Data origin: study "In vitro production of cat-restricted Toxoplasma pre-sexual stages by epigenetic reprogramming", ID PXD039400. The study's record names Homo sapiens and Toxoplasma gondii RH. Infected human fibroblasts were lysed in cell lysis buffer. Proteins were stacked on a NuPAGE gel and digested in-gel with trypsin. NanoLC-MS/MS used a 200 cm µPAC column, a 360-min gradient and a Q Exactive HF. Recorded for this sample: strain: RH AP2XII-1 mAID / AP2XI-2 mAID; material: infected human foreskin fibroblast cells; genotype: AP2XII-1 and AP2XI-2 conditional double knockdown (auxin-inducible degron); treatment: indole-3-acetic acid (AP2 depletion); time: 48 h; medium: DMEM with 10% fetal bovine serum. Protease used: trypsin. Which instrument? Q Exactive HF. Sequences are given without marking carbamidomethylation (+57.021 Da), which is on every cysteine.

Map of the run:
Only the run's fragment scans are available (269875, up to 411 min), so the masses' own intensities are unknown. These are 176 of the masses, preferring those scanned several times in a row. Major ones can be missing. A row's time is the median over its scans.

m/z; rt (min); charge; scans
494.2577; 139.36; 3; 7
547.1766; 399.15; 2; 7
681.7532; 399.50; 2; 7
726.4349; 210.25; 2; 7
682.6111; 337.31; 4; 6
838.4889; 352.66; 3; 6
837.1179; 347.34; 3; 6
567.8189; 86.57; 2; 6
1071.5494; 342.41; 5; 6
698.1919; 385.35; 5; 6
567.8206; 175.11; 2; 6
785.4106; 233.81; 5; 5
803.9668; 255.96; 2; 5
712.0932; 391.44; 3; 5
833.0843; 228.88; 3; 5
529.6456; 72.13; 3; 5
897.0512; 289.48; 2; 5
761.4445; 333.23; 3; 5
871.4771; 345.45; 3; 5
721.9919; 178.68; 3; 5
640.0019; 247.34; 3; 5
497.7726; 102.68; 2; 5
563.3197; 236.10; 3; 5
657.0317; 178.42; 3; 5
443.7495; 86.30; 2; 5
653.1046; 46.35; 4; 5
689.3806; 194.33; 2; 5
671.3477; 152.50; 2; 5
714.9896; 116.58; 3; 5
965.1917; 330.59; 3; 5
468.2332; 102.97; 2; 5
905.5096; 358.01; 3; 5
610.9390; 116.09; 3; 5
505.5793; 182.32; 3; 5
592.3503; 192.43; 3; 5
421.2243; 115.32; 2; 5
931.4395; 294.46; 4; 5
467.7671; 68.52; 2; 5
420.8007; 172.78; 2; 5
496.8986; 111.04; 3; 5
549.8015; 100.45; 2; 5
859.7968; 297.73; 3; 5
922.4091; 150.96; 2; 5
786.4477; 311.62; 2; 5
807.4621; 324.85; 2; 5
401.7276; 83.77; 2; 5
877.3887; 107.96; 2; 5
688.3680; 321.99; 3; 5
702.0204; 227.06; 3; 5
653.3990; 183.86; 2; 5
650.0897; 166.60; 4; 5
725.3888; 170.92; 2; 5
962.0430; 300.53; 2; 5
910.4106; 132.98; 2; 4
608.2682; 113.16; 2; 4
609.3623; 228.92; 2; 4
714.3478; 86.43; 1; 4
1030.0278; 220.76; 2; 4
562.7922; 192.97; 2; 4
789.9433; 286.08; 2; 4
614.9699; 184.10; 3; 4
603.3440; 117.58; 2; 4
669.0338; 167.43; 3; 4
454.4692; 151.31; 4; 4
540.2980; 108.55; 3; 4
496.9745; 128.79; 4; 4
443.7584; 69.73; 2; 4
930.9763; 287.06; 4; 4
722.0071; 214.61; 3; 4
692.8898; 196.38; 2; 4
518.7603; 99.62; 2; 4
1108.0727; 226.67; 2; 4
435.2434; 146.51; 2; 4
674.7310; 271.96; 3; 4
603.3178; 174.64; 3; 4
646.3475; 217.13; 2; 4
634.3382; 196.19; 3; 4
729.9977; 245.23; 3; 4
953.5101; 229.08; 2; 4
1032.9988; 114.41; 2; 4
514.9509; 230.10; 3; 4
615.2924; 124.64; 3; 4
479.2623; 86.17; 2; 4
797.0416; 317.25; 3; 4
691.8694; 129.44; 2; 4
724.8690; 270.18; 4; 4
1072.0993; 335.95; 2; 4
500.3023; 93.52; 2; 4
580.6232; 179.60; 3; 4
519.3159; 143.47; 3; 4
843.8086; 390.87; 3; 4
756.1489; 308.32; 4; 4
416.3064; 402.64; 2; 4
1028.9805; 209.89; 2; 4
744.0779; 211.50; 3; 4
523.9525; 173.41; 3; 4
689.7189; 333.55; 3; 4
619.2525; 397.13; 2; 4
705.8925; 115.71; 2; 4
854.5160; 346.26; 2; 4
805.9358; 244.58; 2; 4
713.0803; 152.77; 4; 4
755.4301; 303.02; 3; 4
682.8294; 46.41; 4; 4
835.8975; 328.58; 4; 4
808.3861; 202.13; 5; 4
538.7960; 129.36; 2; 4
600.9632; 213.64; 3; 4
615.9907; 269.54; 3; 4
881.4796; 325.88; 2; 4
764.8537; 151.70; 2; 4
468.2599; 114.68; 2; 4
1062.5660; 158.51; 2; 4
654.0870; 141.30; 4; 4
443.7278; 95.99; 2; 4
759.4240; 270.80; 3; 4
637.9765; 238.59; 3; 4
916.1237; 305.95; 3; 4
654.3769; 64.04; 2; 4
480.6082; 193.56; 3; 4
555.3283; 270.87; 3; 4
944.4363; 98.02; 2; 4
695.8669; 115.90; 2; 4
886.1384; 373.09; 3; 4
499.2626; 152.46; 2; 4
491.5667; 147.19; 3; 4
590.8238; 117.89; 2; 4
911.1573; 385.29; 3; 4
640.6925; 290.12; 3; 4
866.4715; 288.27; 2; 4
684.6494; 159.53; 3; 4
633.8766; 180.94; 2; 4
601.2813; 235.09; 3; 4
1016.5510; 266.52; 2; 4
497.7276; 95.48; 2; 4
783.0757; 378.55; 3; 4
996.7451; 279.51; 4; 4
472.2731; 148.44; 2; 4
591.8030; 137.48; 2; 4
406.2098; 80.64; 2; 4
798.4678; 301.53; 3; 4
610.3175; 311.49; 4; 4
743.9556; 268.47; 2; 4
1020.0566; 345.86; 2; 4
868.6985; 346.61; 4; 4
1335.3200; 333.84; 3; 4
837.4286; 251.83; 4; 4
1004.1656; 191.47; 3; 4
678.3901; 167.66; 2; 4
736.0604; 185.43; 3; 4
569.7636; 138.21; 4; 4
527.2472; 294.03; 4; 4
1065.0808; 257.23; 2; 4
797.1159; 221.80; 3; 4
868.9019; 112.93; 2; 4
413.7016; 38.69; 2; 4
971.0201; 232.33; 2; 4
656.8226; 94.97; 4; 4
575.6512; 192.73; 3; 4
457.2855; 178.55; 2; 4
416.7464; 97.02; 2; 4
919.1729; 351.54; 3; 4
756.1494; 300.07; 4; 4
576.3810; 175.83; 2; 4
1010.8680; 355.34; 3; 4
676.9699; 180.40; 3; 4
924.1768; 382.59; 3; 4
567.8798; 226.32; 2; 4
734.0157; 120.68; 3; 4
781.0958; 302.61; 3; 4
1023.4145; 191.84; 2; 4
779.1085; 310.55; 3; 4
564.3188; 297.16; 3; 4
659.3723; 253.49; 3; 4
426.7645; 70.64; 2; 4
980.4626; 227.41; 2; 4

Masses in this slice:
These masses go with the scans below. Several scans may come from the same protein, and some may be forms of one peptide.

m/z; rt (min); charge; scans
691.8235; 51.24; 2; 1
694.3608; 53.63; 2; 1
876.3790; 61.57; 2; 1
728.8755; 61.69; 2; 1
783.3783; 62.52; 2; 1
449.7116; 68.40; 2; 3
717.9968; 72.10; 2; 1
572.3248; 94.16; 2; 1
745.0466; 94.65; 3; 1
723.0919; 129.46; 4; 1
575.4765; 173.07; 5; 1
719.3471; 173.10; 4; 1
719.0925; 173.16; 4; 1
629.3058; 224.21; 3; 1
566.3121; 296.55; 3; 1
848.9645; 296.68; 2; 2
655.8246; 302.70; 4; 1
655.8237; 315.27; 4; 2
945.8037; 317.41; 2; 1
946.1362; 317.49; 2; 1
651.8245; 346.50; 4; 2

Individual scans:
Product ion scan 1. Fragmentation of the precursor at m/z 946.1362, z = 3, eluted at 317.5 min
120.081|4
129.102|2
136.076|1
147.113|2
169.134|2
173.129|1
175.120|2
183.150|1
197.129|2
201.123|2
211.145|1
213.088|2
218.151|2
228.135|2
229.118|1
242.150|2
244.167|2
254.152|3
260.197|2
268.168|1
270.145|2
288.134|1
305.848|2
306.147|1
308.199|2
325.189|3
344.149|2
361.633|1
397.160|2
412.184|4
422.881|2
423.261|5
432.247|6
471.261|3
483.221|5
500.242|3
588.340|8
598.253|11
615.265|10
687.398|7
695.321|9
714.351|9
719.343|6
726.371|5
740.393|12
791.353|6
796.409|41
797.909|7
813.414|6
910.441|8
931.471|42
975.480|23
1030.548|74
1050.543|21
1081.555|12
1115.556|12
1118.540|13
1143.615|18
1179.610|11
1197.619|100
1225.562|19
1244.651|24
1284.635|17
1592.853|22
Match: QGSGVADVVDSIDPPLAVENMSMVYLK picked at isotope +2
Posterior probability: 90%
Protein: S1/P1nuclease (BN1205_091210, B6KFB6, Toxoplasma gondii)
Ion assignments: y1-H2O 129.102; Imm-Y 136.076; y1 147.113; int. GVA 228.135; y2 260.197; int. PPL 308.199; b5-NH3 412.184; y3 423.261; b6-NH3 483.221; b6 500.242; b7-NH3 598.253; b7 615.265; b8 714.351; y6 740.393; y14++ 796.409; b9 813.414; b10-H2O 910.441; b13-H2O 1225.562; y11 1284.635

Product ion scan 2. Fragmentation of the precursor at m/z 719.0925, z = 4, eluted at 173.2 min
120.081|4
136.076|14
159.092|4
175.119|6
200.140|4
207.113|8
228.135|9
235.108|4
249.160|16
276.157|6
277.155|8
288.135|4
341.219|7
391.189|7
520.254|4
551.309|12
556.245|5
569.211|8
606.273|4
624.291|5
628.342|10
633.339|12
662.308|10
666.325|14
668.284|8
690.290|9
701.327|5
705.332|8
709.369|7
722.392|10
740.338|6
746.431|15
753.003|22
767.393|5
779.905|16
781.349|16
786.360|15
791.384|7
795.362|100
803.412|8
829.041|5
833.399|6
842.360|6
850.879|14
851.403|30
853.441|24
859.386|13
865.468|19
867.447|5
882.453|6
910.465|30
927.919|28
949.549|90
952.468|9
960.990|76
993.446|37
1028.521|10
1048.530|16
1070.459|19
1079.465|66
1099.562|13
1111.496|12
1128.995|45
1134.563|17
Match: YIINLVGDMHQPLHMGSADDDYGRR
Posterior probability: 99%
Protein: S1/P1nuclease (BN1205_091210, B6KFB6, Toxoplasma gondii)
Ion assignments: Imm-Y 136.076; y1 175.119; int. IN-CO 200.140; int. IN 228.135; a2 249.160; y4++ 276.157; b2 277.155; int. IIN 341.219; y6++ 391.189; y4 551.309; y10++ 556.245; y5 666.325; y12++ 690.290; y20+++ 753.003; y6 781.349; y14-H2O++ 786.360; y14++ 795.362; y15-NH3++ 850.879; y15++ 859.386; b16++ 910.465; y16++ 927.919; y17++ 993.446; y19-H2O++ 1070.459; y19++ 1079.465; y10 1111.496; y20++ 1128.995

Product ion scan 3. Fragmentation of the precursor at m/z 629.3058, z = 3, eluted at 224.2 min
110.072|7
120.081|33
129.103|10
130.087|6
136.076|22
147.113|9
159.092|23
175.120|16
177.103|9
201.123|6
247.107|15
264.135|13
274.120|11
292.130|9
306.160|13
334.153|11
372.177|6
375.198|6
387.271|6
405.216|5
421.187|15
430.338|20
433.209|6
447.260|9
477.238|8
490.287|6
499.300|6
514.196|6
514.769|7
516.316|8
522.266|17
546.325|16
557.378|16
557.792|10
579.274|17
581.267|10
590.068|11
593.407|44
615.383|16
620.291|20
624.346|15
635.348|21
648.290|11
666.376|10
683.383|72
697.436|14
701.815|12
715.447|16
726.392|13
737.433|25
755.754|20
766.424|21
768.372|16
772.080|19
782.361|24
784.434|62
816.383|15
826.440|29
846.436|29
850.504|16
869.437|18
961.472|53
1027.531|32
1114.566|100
Match: QYFWFSGWTHVNSVK
Posterior probability: 99%
Protein: S1/P1nuclease (BN1205_091210, B6KFB6, Toxoplasma gondii)
Ion assignments: Imm-H 110.072; Imm-F 120.081; y1-H2O 129.103; y1-NH3 130.087; Imm-Y 136.076; y1 147.113; Imm-W 159.092; a2 264.135; b2-H2O 274.120; b2 292.130; b3-H2O 421.187; y4 447.260; y5 546.325; y10++ 557.792; y6 683.383; y7-H2O 766.424; y7 784.434; y9 1027.531; y10 1114.566

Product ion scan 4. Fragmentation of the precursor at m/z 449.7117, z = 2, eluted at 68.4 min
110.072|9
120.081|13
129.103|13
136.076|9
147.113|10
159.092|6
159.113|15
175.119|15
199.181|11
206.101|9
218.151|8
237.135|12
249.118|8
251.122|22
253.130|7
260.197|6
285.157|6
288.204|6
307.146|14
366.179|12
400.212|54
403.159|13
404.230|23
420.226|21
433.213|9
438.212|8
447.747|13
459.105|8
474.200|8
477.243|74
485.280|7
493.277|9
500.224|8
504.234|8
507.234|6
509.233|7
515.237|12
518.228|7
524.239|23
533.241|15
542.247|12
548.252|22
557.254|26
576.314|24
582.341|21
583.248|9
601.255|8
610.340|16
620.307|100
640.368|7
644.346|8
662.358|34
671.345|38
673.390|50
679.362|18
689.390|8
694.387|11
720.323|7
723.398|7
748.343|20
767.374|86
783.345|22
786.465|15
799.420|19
Match: MFSEWAK
Posterior probability: 99%
Protein: S1/P1nuclease (BN1205_091210, B6KFB6, Toxoplasma gondii)
Ion assignments: Imm-F 120.081; y1-H2O 129.103; y1 147.113; Imm-W 159.092; y2 218.151; a2 251.122; y3 404.230; int. SEWA 474.200; y5 620.307; y6 767.374

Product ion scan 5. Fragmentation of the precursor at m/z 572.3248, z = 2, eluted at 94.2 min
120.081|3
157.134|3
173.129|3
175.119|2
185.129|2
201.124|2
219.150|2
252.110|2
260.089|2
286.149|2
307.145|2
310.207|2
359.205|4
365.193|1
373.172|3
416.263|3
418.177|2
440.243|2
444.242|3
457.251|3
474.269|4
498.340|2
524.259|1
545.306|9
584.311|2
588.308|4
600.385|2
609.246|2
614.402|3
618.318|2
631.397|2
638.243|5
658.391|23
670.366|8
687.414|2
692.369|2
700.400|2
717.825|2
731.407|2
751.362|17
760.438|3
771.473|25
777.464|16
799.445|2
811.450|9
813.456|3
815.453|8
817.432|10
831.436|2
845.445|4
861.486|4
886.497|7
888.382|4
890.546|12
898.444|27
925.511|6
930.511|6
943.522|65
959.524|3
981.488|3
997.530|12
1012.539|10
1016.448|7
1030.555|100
Match: ISGDILEIQR
Posterior probability: 99%
Protein: Putative transmembrane protein (BN1205_049620, B9Q0Q7, Toxoplasma gondii)
Ion assignments: a2 173.129; y1 175.119; b2 201.124; int. SGD 260.089; y2-NH3 286.149; b4 373.172; y3 416.263; y4 545.306; y5 658.391; y6 771.473; y7 886.497; y8-H2O 925.511; y8 943.522; y9-H2O 1012.539; y9 1030.555

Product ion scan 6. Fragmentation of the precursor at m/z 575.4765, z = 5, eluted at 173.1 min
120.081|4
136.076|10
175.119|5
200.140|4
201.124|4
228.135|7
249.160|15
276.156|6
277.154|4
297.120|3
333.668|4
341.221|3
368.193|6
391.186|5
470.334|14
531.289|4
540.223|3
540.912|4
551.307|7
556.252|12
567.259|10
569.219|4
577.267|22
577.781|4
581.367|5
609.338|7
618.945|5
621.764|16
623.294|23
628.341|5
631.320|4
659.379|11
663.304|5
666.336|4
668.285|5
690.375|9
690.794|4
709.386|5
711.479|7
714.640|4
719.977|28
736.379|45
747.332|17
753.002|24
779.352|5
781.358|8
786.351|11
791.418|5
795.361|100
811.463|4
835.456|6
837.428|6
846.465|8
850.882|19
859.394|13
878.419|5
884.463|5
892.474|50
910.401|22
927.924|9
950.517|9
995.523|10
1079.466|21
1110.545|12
Same neutral mass as scan 2, at another charge and at about the same time. Shared peaks include that scan's y6, y6++, y10++, y14++, y15++, y16++, y19++ and y20+++.
Match: YIINLVGDMHQPLHMGSADDDYGRR
Posterior probability: 99%
Protein: S1/P1nuclease (BN1205_091210, B6KFB6, Toxoplasma gondii)
Ion assignments: Imm-Y 136.076; y1 175.119; int. IN-CO 200.140; int. IN 228.135; a2 249.160; y4++ 276.156; b2 277.154; y5++ 333.668; int. IIN 341.221; y6++ 391.186; y4 551.307; y10++ 556.252; y16+++ 618.945; y11++ 621.764; int. PLHMGS 623.294; y5 666.336; y19+++ 719.977; y20+++ 753.002; y6 781.358; y14-H2O++ 786.351; y14++ 795.361; y15-NH3++ 850.882; y15++ 859.394; y16++ 927.924; y19++ 1079.466

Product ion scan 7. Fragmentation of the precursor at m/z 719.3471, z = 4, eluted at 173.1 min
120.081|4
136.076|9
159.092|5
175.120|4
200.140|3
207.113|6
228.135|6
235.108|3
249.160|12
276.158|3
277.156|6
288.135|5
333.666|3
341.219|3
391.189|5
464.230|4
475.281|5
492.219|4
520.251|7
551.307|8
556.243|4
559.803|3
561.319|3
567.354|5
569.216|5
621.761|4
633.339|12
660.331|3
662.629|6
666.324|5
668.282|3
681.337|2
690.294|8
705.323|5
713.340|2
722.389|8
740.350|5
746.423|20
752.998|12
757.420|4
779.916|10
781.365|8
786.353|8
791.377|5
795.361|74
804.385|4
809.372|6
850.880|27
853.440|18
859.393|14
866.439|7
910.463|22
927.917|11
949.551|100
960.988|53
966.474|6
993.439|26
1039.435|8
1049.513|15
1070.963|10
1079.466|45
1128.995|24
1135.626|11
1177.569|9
Match: YIINLVGDMHQPLHMGSADDDYGRR picked at isotope +1
Posterior probability: 95%
Protein: S1/P1nuclease (BN1205_091210, B6KFB6, Toxoplasma gondii)
Ion assignments: Imm-Y 136.076; y1 175.120; int. IN-CO 200.140; int. IN 228.135; a2 249.160; y4++ 276.158; b2 277.156; y5++ 333.666; int. IIN 341.219; y6++ 391.189; int. DYGR 492.219; y4 551.307; y10++ 556.243; y11++ 621.761; y17+++ 662.629; y5 666.324; y12++ 690.294; y20+++ 752.998; y6 781.365; y14-H2O++ 786.353; y14++ 795.361; y15-NH3++ 850.880; y15++ 859.393; b16++ 910.463; y16++ 927.917; y17++ 993.439; y19-NH3++ 1070.963; y19++ 1079.466; y20++ 1128.995

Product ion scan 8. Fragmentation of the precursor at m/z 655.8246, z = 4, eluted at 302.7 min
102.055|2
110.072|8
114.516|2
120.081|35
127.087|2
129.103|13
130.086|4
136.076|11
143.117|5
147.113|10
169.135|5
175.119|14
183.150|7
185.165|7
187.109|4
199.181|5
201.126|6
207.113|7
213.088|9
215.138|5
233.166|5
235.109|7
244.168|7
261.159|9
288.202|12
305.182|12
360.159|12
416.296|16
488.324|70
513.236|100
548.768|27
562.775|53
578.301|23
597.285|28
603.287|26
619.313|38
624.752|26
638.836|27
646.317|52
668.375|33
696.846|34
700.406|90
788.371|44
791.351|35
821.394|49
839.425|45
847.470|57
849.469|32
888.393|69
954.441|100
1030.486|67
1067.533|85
Match: KFVIPDFM[+15.9949]SFTSHIDELYESAK
Posterior probability: 99%
Protein: Glutaminase kidney isoform, mitochondrial (GLS, O94925, Homo sapiens)
Ion assignments: Imm-E 102.055; Imm-H 110.072; Imm-F 120.081; y1-H2O 129.103; y1-NH3 130.086; Imm-Y 136.076; y1 147.113; y2-NH3 201.126; int. SF-CO 207.113; int. PD 213.088; int. SF 235.109; y3 305.182; int. PDF 360.159; b4 488.324; y5 597.285; y11++ 646.317; y12++ 696.846; b6 700.406; y7-H2O 821.394; y7 839.425; b7 847.470; y8 954.441; y9 1067.533

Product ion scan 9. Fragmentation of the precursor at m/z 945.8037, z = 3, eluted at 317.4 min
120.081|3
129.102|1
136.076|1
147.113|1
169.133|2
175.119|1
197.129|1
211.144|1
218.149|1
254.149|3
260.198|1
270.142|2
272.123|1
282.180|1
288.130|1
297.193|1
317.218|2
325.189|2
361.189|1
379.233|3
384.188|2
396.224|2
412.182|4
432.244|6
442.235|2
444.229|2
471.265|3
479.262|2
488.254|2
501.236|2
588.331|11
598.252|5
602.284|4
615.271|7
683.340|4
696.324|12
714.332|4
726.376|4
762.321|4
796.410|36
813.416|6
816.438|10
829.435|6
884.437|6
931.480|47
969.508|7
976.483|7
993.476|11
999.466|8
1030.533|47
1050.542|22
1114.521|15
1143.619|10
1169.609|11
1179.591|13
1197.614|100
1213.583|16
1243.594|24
Match: QGSGVADVVDSIDPPLAVENMSMVYLK picked at isotope +1
Posterior probability: 90%
Protein: S1/P1nuclease (BN1205_091210, B6KFB6, Toxoplasma gondii)
Ion assignments: y1-H2O 129.102; Imm-Y 136.076; y1 147.113; y2 260.198; int. PLA 282.180; int. PPLA 379.233; b5-NH3 412.182; b7-NH3 598.252; b7 615.271; b8-H2O 696.324; b8 714.332; y14++ 796.410; b9 813.416; y9 1114.521; y10 1213.583; b13 1243.594

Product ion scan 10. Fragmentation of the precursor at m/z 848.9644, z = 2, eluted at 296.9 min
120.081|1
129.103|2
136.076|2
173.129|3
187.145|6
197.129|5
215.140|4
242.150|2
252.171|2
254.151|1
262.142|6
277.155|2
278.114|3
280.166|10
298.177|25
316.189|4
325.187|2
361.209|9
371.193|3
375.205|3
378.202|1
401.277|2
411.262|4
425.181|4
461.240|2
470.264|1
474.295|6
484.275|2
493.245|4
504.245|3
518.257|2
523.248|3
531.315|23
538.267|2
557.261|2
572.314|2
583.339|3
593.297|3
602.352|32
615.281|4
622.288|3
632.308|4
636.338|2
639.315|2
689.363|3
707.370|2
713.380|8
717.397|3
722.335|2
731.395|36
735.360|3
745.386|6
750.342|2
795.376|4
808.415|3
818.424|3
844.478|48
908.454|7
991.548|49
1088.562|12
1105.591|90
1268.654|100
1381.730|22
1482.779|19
Match: LTTLYNFLEAGLVDK
Posterior probability: 99%
Protein: S1/P1nuclease (BN1205_091210, B6KFB6, Toxoplasma gondii)
Ion assignments: Imm-F 120.081; y1-H2O 129.103; Imm-Y 136.076; a2 187.145; b2-H2O 197.129; b2 215.140; int. AGL 242.150; y2 262.142; int. LY 277.155; int. YN 278.114; b3-H2O 298.177; b3 316.189; y3 361.209; int. LEAG 371.193; int. NFL 375.205; int. TLY 378.202; b4-H2O 411.262; int. YNF 425.181; int. FLEA 461.240; y4 474.295; int. NFLE 504.245; y5 531.315; int. LYNF 538.267; y6 602.352; y7-H2O 713.380; y7 731.395; y8 844.478; y9 991.548; y10-NH3 1088.562; y10 1105.591; y11 1268.654; y12 1381.730; y13 1482.779

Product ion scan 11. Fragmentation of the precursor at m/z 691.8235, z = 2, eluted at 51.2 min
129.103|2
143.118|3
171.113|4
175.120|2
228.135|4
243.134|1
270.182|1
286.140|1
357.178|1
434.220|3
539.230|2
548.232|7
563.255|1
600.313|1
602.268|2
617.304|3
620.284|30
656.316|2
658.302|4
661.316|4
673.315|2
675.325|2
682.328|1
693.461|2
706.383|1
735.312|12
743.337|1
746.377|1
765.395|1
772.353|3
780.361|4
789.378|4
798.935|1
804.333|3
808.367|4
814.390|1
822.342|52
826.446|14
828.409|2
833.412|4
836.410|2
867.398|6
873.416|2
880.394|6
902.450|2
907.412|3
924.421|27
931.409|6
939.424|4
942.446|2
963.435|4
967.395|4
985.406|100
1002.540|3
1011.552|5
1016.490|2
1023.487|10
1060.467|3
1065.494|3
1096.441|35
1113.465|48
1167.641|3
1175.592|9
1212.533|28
Match: AVVQYSDGEQMR
Posterior probability: 99%
Protein: S1/P1nuclease (BN1205_091210, B6KFB6, Toxoplasma gondii)
Ion assignments: a2 143.118; b2 171.113; y1 175.120; int. VQ 228.135; b3 270.182; y3 434.220; y9-H2O++ 548.232; y5-H2O 602.268; y5 620.284; y6 735.312; y7-H2O 804.333; y7 822.342; b9-H2O 931.409; y8-H2O 967.395; y8 985.406; b10-NH3 1060.467; y9-NH3 1096.441; y9 1113.465; y10 1212.533

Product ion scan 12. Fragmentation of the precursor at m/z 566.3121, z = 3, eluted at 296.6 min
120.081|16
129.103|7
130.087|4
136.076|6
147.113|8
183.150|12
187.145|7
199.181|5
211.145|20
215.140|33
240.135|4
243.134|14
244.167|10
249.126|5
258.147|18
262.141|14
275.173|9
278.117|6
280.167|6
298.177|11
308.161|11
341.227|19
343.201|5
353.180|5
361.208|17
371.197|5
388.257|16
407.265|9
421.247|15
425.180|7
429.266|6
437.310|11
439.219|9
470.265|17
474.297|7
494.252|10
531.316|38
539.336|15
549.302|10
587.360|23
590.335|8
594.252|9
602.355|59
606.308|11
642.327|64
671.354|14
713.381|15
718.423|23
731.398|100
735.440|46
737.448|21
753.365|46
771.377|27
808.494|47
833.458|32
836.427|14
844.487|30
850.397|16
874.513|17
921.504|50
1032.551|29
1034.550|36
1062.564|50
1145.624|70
The same neutral mass as scan 10, at another charge and at about the same time. Recurring here: that scan's b2, y2, y3, y4, y5, y6, y7 and y8.
Match: LTTLYNFLEAGLVDK
Posterior probability: 99%
Protein: S1/P1nuclease (BN1205_091210, B6KFB6, Toxoplasma gondii)
Ion assignments: Imm-F 120.081; y1-H2O 129.103; y1-NH3 130.087; Imm-Y 136.076; y1 147.113; a2 187.145; b2 215.140; y2 262.141; b3-H2O 298.177; y3-H2O 343.201; y3 361.208; int. LEAG 371.197; y4 474.297; y5 531.316; y6 602.355; y7-H2O 713.381; y7 731.398; b7-NH3 836.427; y8 844.487

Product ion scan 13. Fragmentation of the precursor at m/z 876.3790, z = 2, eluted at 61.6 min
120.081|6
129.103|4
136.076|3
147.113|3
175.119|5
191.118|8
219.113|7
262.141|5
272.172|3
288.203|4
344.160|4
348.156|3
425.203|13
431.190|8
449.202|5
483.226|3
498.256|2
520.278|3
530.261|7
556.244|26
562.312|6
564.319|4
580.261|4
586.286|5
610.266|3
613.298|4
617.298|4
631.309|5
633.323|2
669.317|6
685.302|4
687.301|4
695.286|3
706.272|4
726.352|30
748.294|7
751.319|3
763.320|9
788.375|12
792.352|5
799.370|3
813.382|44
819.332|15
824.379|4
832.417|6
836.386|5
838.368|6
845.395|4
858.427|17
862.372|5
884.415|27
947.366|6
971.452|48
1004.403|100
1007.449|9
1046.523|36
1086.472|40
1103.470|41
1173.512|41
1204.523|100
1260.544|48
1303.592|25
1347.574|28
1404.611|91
Match: FAEGSSSDSASGLMYDK
Posterior probability: 99%
Protein: Putative transmembrane protein (BN1205_049620, B9Q0Q7, Toxoplasma gondii)
Ion assignments: Imm-F 120.081; y1-H2O 129.103; Imm-Y 136.076; y1 147.113; a2 191.118; b2 219.113; y2 262.141; b3 348.156; y3 425.203; y4 556.244; y6 726.352; y7 813.382; y8 884.415; y9 971.452; y10 1086.472; y11 1173.512; y12 1260.544; y13 1347.574

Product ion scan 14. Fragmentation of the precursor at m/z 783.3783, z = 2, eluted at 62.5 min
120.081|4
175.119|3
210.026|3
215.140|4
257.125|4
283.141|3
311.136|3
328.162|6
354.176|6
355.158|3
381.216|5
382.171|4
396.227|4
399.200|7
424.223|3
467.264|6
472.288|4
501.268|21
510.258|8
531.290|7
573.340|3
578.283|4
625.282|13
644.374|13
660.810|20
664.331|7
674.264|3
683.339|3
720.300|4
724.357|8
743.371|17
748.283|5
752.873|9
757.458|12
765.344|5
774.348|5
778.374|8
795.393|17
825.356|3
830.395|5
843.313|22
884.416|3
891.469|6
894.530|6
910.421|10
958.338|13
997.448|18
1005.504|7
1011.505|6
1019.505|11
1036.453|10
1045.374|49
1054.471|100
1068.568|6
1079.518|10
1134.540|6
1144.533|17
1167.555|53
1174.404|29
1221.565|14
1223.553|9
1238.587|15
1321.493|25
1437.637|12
Match: AAANALGSDAVDEYAK
Posterior probability: 99%
Protein: S1/P1nuclease (BN1205_091210, B6KFB6, Toxoplasma gondii)
Ion assignments: int. AAN 257.125; b4-NH3 311.136; b4 328.162; y3 381.216; b5-NH3 382.171; b5 399.200; y4 510.258; y5 625.282; y6 724.357; y7-NH3 778.374; y7 795.393; y8 910.421; y9 997.448; y10-H2O 1036.453; y10 1054.471; y11 1167.555; y12-NH3 1221.565; y12 1238.587

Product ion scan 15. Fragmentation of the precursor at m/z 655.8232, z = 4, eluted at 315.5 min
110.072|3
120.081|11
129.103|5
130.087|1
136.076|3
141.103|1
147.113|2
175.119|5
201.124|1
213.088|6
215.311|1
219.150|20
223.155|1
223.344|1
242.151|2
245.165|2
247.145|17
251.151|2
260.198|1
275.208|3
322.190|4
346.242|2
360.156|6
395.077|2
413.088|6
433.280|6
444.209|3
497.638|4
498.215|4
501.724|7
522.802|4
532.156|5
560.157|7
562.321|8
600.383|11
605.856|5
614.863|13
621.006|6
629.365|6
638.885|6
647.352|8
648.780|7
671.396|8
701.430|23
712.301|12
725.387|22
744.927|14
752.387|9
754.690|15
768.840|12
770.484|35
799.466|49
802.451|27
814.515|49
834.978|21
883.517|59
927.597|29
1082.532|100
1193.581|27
Match: FVIPDFM[+15.9949]SFTSHIDELYESAKK
Posterior probability: 90%
Protein: Glutaminase kidney isoform, mitochondrial (GLS, O94925, Homo sapiens)
Ion assignments: Imm-H 110.072; Imm-F 120.081; y1-H2O 129.103; y1-NH3 130.087; Imm-Y 136.076; y1 147.113; a2 219.150; b2 247.145; y2 275.208; y3 346.242; int. PDF 360.156; y4 433.280; y5 562.321; y6 725.387; y9 1082.532

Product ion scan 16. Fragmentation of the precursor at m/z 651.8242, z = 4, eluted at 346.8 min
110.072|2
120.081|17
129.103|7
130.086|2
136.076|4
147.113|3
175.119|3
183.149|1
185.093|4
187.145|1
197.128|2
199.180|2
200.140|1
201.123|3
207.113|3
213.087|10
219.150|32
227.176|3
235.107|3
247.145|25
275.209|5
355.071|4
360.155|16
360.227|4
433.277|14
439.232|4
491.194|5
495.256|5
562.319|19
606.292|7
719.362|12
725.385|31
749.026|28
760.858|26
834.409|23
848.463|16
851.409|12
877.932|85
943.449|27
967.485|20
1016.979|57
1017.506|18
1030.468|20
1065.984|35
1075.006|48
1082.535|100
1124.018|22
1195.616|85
Against scan 15, the neutral mass is about 16.00 Da lighter. Recurring here: scan 15's b2, y1, y2, y4, y5, y6 and y9.
Match: FVIPDFMSFTSHIDELYESAKK
Posterior probability: 99%
Protein: Glutaminase kidney isoform, mitochondrial (GLS, O94925, Homo sapiens)
Ion assignments: Imm-H 110.072; Imm-F 120.081; y1-H2O 129.103; y1-NH3 130.086; Imm-Y 136.076; y1 147.113; int. PD-CO 185.093; int. AK 200.140; int. SF-CO 207.113; int. PD 213.087; a2 219.150; int. SF 235.107; b2 247.145; y2 275.209; int. PDF 360.155; b3 360.227; y4 433.277; int. TSHI 439.232; int. PDFM 491.194; y5 562.319; b6 719.362; y6 725.385; y19+++ 749.026; y14++ 834.409; y15++ 877.932; y16++ 943.449; y17++ 1016.979; y18-NH3++ 1065.984; y9 1082.535; y10 1195.616

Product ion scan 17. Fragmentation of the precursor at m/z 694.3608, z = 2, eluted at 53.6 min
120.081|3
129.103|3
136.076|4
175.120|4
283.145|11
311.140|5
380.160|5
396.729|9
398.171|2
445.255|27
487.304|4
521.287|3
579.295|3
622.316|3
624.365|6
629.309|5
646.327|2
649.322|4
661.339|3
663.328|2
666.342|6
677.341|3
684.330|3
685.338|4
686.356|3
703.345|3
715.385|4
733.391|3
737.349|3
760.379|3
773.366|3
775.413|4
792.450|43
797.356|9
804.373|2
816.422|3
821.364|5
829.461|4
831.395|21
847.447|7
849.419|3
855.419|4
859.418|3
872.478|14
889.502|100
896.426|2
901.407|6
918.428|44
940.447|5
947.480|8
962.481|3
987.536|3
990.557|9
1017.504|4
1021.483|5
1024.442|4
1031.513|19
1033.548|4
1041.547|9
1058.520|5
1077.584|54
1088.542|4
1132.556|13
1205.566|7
Match: FYSTPPAHALQR
Posterior probability: 99%
Protein: S1/P1nuclease (BN1205_091210, B6KFB6, Toxoplasma gondii)
Ion assignments: Imm-F 120.081; Imm-Y 136.076; y1 175.120; a2 283.145; b2 311.140; b3-H2O 380.160; y7++ 396.729; b3 398.171; y8++ 445.255; y4 487.304; y5 624.365; y7 792.450; y8-NH3 872.478; y8 889.502; y9 990.557; y10 1077.584

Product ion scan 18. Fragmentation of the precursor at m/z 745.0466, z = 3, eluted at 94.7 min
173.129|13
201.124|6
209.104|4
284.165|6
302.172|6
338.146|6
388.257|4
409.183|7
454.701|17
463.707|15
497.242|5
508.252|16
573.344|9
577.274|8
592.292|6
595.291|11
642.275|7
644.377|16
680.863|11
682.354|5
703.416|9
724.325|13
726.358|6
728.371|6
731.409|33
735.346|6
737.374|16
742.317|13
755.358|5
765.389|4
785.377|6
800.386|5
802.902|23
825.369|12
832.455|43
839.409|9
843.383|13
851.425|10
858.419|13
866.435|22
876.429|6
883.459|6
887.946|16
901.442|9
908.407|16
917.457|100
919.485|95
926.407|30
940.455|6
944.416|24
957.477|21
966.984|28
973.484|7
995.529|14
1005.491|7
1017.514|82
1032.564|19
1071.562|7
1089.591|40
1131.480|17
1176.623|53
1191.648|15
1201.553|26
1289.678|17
Match: AHEAVSM[+15.9949]TTLSGLSTSANQALK
Posterior probability: 99%
Protein: S1/P1nuclease (BN1205_091210, B6KFB6, Toxoplasma gondii)
Ion assignments: int. LS-CO 173.129; int. LS 201.124; b2 209.104; int. TLS 302.172; b3 338.146; b4 409.183; b9-H2O++ 463.707; b5 508.252; y5 573.344; b6-H2O 577.274; b6 595.291; y6 644.377; y7 731.409; b7 742.317; b8-H2O 825.369; y8 832.455; y9 919.485; b9-H2O 926.407; b9 944.416; y10 1032.564; y11 1089.591; y12 1176.623; b12 1201.553

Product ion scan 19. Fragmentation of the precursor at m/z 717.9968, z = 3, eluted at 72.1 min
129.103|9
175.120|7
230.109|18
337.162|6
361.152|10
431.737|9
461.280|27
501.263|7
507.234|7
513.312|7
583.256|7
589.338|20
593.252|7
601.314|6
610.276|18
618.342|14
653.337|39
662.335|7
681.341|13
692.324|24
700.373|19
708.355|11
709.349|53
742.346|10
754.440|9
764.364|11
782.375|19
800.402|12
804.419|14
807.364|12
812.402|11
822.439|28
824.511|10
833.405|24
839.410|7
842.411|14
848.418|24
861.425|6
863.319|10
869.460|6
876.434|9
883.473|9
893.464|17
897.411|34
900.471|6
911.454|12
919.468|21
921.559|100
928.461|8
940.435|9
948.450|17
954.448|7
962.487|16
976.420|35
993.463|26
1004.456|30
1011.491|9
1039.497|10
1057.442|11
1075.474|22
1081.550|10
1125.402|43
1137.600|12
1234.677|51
Match: unknown
Part of the spectrum fits: QAHLCVLASNCDEPM[+15.9949]YVK, 3+, precursor 717.66. Ions: b3 337.162; b5 610.276; y5 653.337; b6 709.349; y6 782.375; b8 893.464

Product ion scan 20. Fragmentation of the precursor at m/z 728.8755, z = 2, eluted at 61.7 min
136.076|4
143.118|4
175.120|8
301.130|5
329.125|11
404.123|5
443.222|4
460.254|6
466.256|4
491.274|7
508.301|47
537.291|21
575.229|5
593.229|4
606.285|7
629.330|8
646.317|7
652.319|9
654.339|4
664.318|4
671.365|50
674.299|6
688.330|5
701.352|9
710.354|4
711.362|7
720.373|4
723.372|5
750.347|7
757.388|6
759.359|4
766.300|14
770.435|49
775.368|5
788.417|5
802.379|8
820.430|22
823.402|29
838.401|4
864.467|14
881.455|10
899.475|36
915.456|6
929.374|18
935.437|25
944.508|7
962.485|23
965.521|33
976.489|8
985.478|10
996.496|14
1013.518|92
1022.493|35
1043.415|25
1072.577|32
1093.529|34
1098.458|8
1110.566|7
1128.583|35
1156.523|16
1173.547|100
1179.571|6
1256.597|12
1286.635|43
Match: AVLCNEVYPHVR
Posterior probability: 99%
Protein: S1/P1nuclease (BN1205_091210, B6KFB6, Toxoplasma gondii)
Ion assignments: Imm-Y 136.076; a2 143.118; y1 175.120; int. CNE 404.123; y4-NH3 491.274; y4 508.301; y5-NH3 654.339; y5 671.365; y6 770.435; y7 899.475; y8-NH3 996.496; y8 1013.518; y9-NH3 1156.523; y9 1173.547; y10 1286.635

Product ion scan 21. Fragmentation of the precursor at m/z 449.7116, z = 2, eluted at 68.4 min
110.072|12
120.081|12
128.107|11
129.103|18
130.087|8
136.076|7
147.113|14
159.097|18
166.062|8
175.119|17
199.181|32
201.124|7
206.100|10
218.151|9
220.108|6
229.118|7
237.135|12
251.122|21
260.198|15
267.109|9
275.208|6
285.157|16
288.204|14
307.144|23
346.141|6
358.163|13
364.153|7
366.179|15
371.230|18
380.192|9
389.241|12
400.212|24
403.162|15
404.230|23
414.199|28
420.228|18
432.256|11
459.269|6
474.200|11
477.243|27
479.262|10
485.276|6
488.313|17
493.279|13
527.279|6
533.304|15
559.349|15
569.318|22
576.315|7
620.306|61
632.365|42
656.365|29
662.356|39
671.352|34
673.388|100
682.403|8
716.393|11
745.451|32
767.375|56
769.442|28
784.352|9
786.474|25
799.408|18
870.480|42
The same precursor as scan 4 and at about the same time. Shared peaks include that scan's y1, y2, y3, y5 and y6.
Match: MFSEWAK
Posterior probability: 98%
Protein: S1/P1nuclease (BN1205_091210, B6KFB6, Toxoplasma gondii)
Ion assignments: Imm-F 120.081; y1-H2O 129.103; y1-NH3 130.087; y1 147.113; y2-NH3 201.124; y2 218.151; a2 251.122; y3 404.230; y5 620.306; y6 767.375

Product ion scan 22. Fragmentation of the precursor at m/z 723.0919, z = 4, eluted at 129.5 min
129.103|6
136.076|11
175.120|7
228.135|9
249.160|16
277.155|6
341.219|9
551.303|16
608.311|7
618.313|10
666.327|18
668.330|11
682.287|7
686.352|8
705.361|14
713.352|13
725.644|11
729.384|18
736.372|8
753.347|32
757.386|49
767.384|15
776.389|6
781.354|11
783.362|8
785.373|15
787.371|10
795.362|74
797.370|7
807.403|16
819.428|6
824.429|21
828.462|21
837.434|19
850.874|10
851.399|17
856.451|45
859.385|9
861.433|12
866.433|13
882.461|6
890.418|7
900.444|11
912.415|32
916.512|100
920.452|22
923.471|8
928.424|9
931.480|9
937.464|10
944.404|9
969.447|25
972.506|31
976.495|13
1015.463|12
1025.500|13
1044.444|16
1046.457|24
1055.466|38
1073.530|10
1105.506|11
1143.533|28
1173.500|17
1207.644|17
Compared with scan 6, this peptide measures about 15.99 Da heavier. The peaks in common include scan 6's b2, y1, y4, y5, y6, y14++ and y15++.
Match: YIINLVGDM[+15.9949]HQPLHMGSADDDYGRR
Posterior probability: 90%
Protein: S1/P1nuclease (BN1205_091210, B6KFB6, Toxoplasma gondii)
Ion assignments: Imm-Y 136.076; y1 175.120; a2 249.160; b2 277.155; y4 551.303; y5 666.327; y6 781.354; y14++ 795.362; b14++ 824.429; y15-NH3++ 850.874; y15++ 859.385

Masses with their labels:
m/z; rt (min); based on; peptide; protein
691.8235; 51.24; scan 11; AVVQYSDGEQMR; S1/P1nuclease (B6KFB6)
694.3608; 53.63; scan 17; FYSTPPAHALQR; S1/P1nuclease (B6KFB6)
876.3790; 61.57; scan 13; FAEGSSSDSASGLMYDK; Putative transmembrane protein (B9Q0Q7)
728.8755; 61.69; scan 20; AVLCNEVYPHVR; S1/P1nuclease (B6KFB6)
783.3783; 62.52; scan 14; AAANALGSDAVDEYAK; S1/P1nuclease (B6KFB6)
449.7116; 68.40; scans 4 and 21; MFSEWAK; S1/P1nuclease (B6KFB6)
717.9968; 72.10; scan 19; unlabelled; -
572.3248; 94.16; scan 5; ISGDILEIQR; Putative transmembrane protein (B9Q0Q7)
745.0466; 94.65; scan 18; AHEAVSM[+15.9949]TTLSGLSTSANQALK; S1/P1nuclease (B6KFB6)
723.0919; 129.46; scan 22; YIINLVGDM[+15.9949]HQPLHMGSADDDYGRR; S1/P1nuclease (B6KFB6)
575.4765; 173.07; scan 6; YIINLVGDMHQPLHMGSADDDYGRR; S1/P1nuclease (B6KFB6)
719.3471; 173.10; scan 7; YIINLVGDMHQPLHMGSADDDYGRR picked at isotope +1; S1/P1nuclease (B6KFB6)
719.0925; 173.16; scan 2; YIINLVGDMHQPLHMGSADDDYGRR; S1/P1nuclease (B6KFB6)
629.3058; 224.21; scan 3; QYFWFSGWTHVNSVK; S1/P1nuclease (B6KFB6)
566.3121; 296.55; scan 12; LTTLYNFLEAGLVDK; S1/P1nuclease (B6KFB6)
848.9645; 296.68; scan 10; LTTLYNFLEAGLVDK; S1/P1nuclease (B6KFB6)
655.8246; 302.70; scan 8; KFVIPDFM[+15.9949]SFTSHIDELYESAK; GLS
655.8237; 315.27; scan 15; FVIPDFM[+15.9949]SFTSHIDELYESAKK; GLS
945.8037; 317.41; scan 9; QGSGVADVVDSIDPPLAVENMSMVYLK picked at isotope +1; S1/P1nuclease (B6KFB6)
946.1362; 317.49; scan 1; QGSGVADVVDSIDPPLAVENMSMVYLK picked at isotope +2; S1/P1nuclease (B6KFB6)
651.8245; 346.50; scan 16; FVIPDFMSFTSHIDELYESAKK; GLS

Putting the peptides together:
- Scans 1, 2, 3, 4, 6, 7, 9, 10, 11, 12, 14, 17, 18, 20, 21 and 22: 10 peptides of S1/P1nuclease (BN1205_091210, B6KFB6, Toxoplasma gondii). These scans cover residues 32-53, 161-212, 218-232, 249-255, 259-270, 278-293, 351-377 and 399-410 of its 439 residues.
- Scans 5 and 13: 2 peptides of Putative transmembrane protein (BN1205_049620, B9Q0Q7, Toxoplasma gondii). These scans cover residues 142-151 and 201-217 of its 235 residues.
- Scans 8, 15 and 16: 2 peptides of Glutaminase kidney isoform, mitochondrial (GLS, O94925, Homo sapiens). These scans cover residues 218-240 of its 669 residues.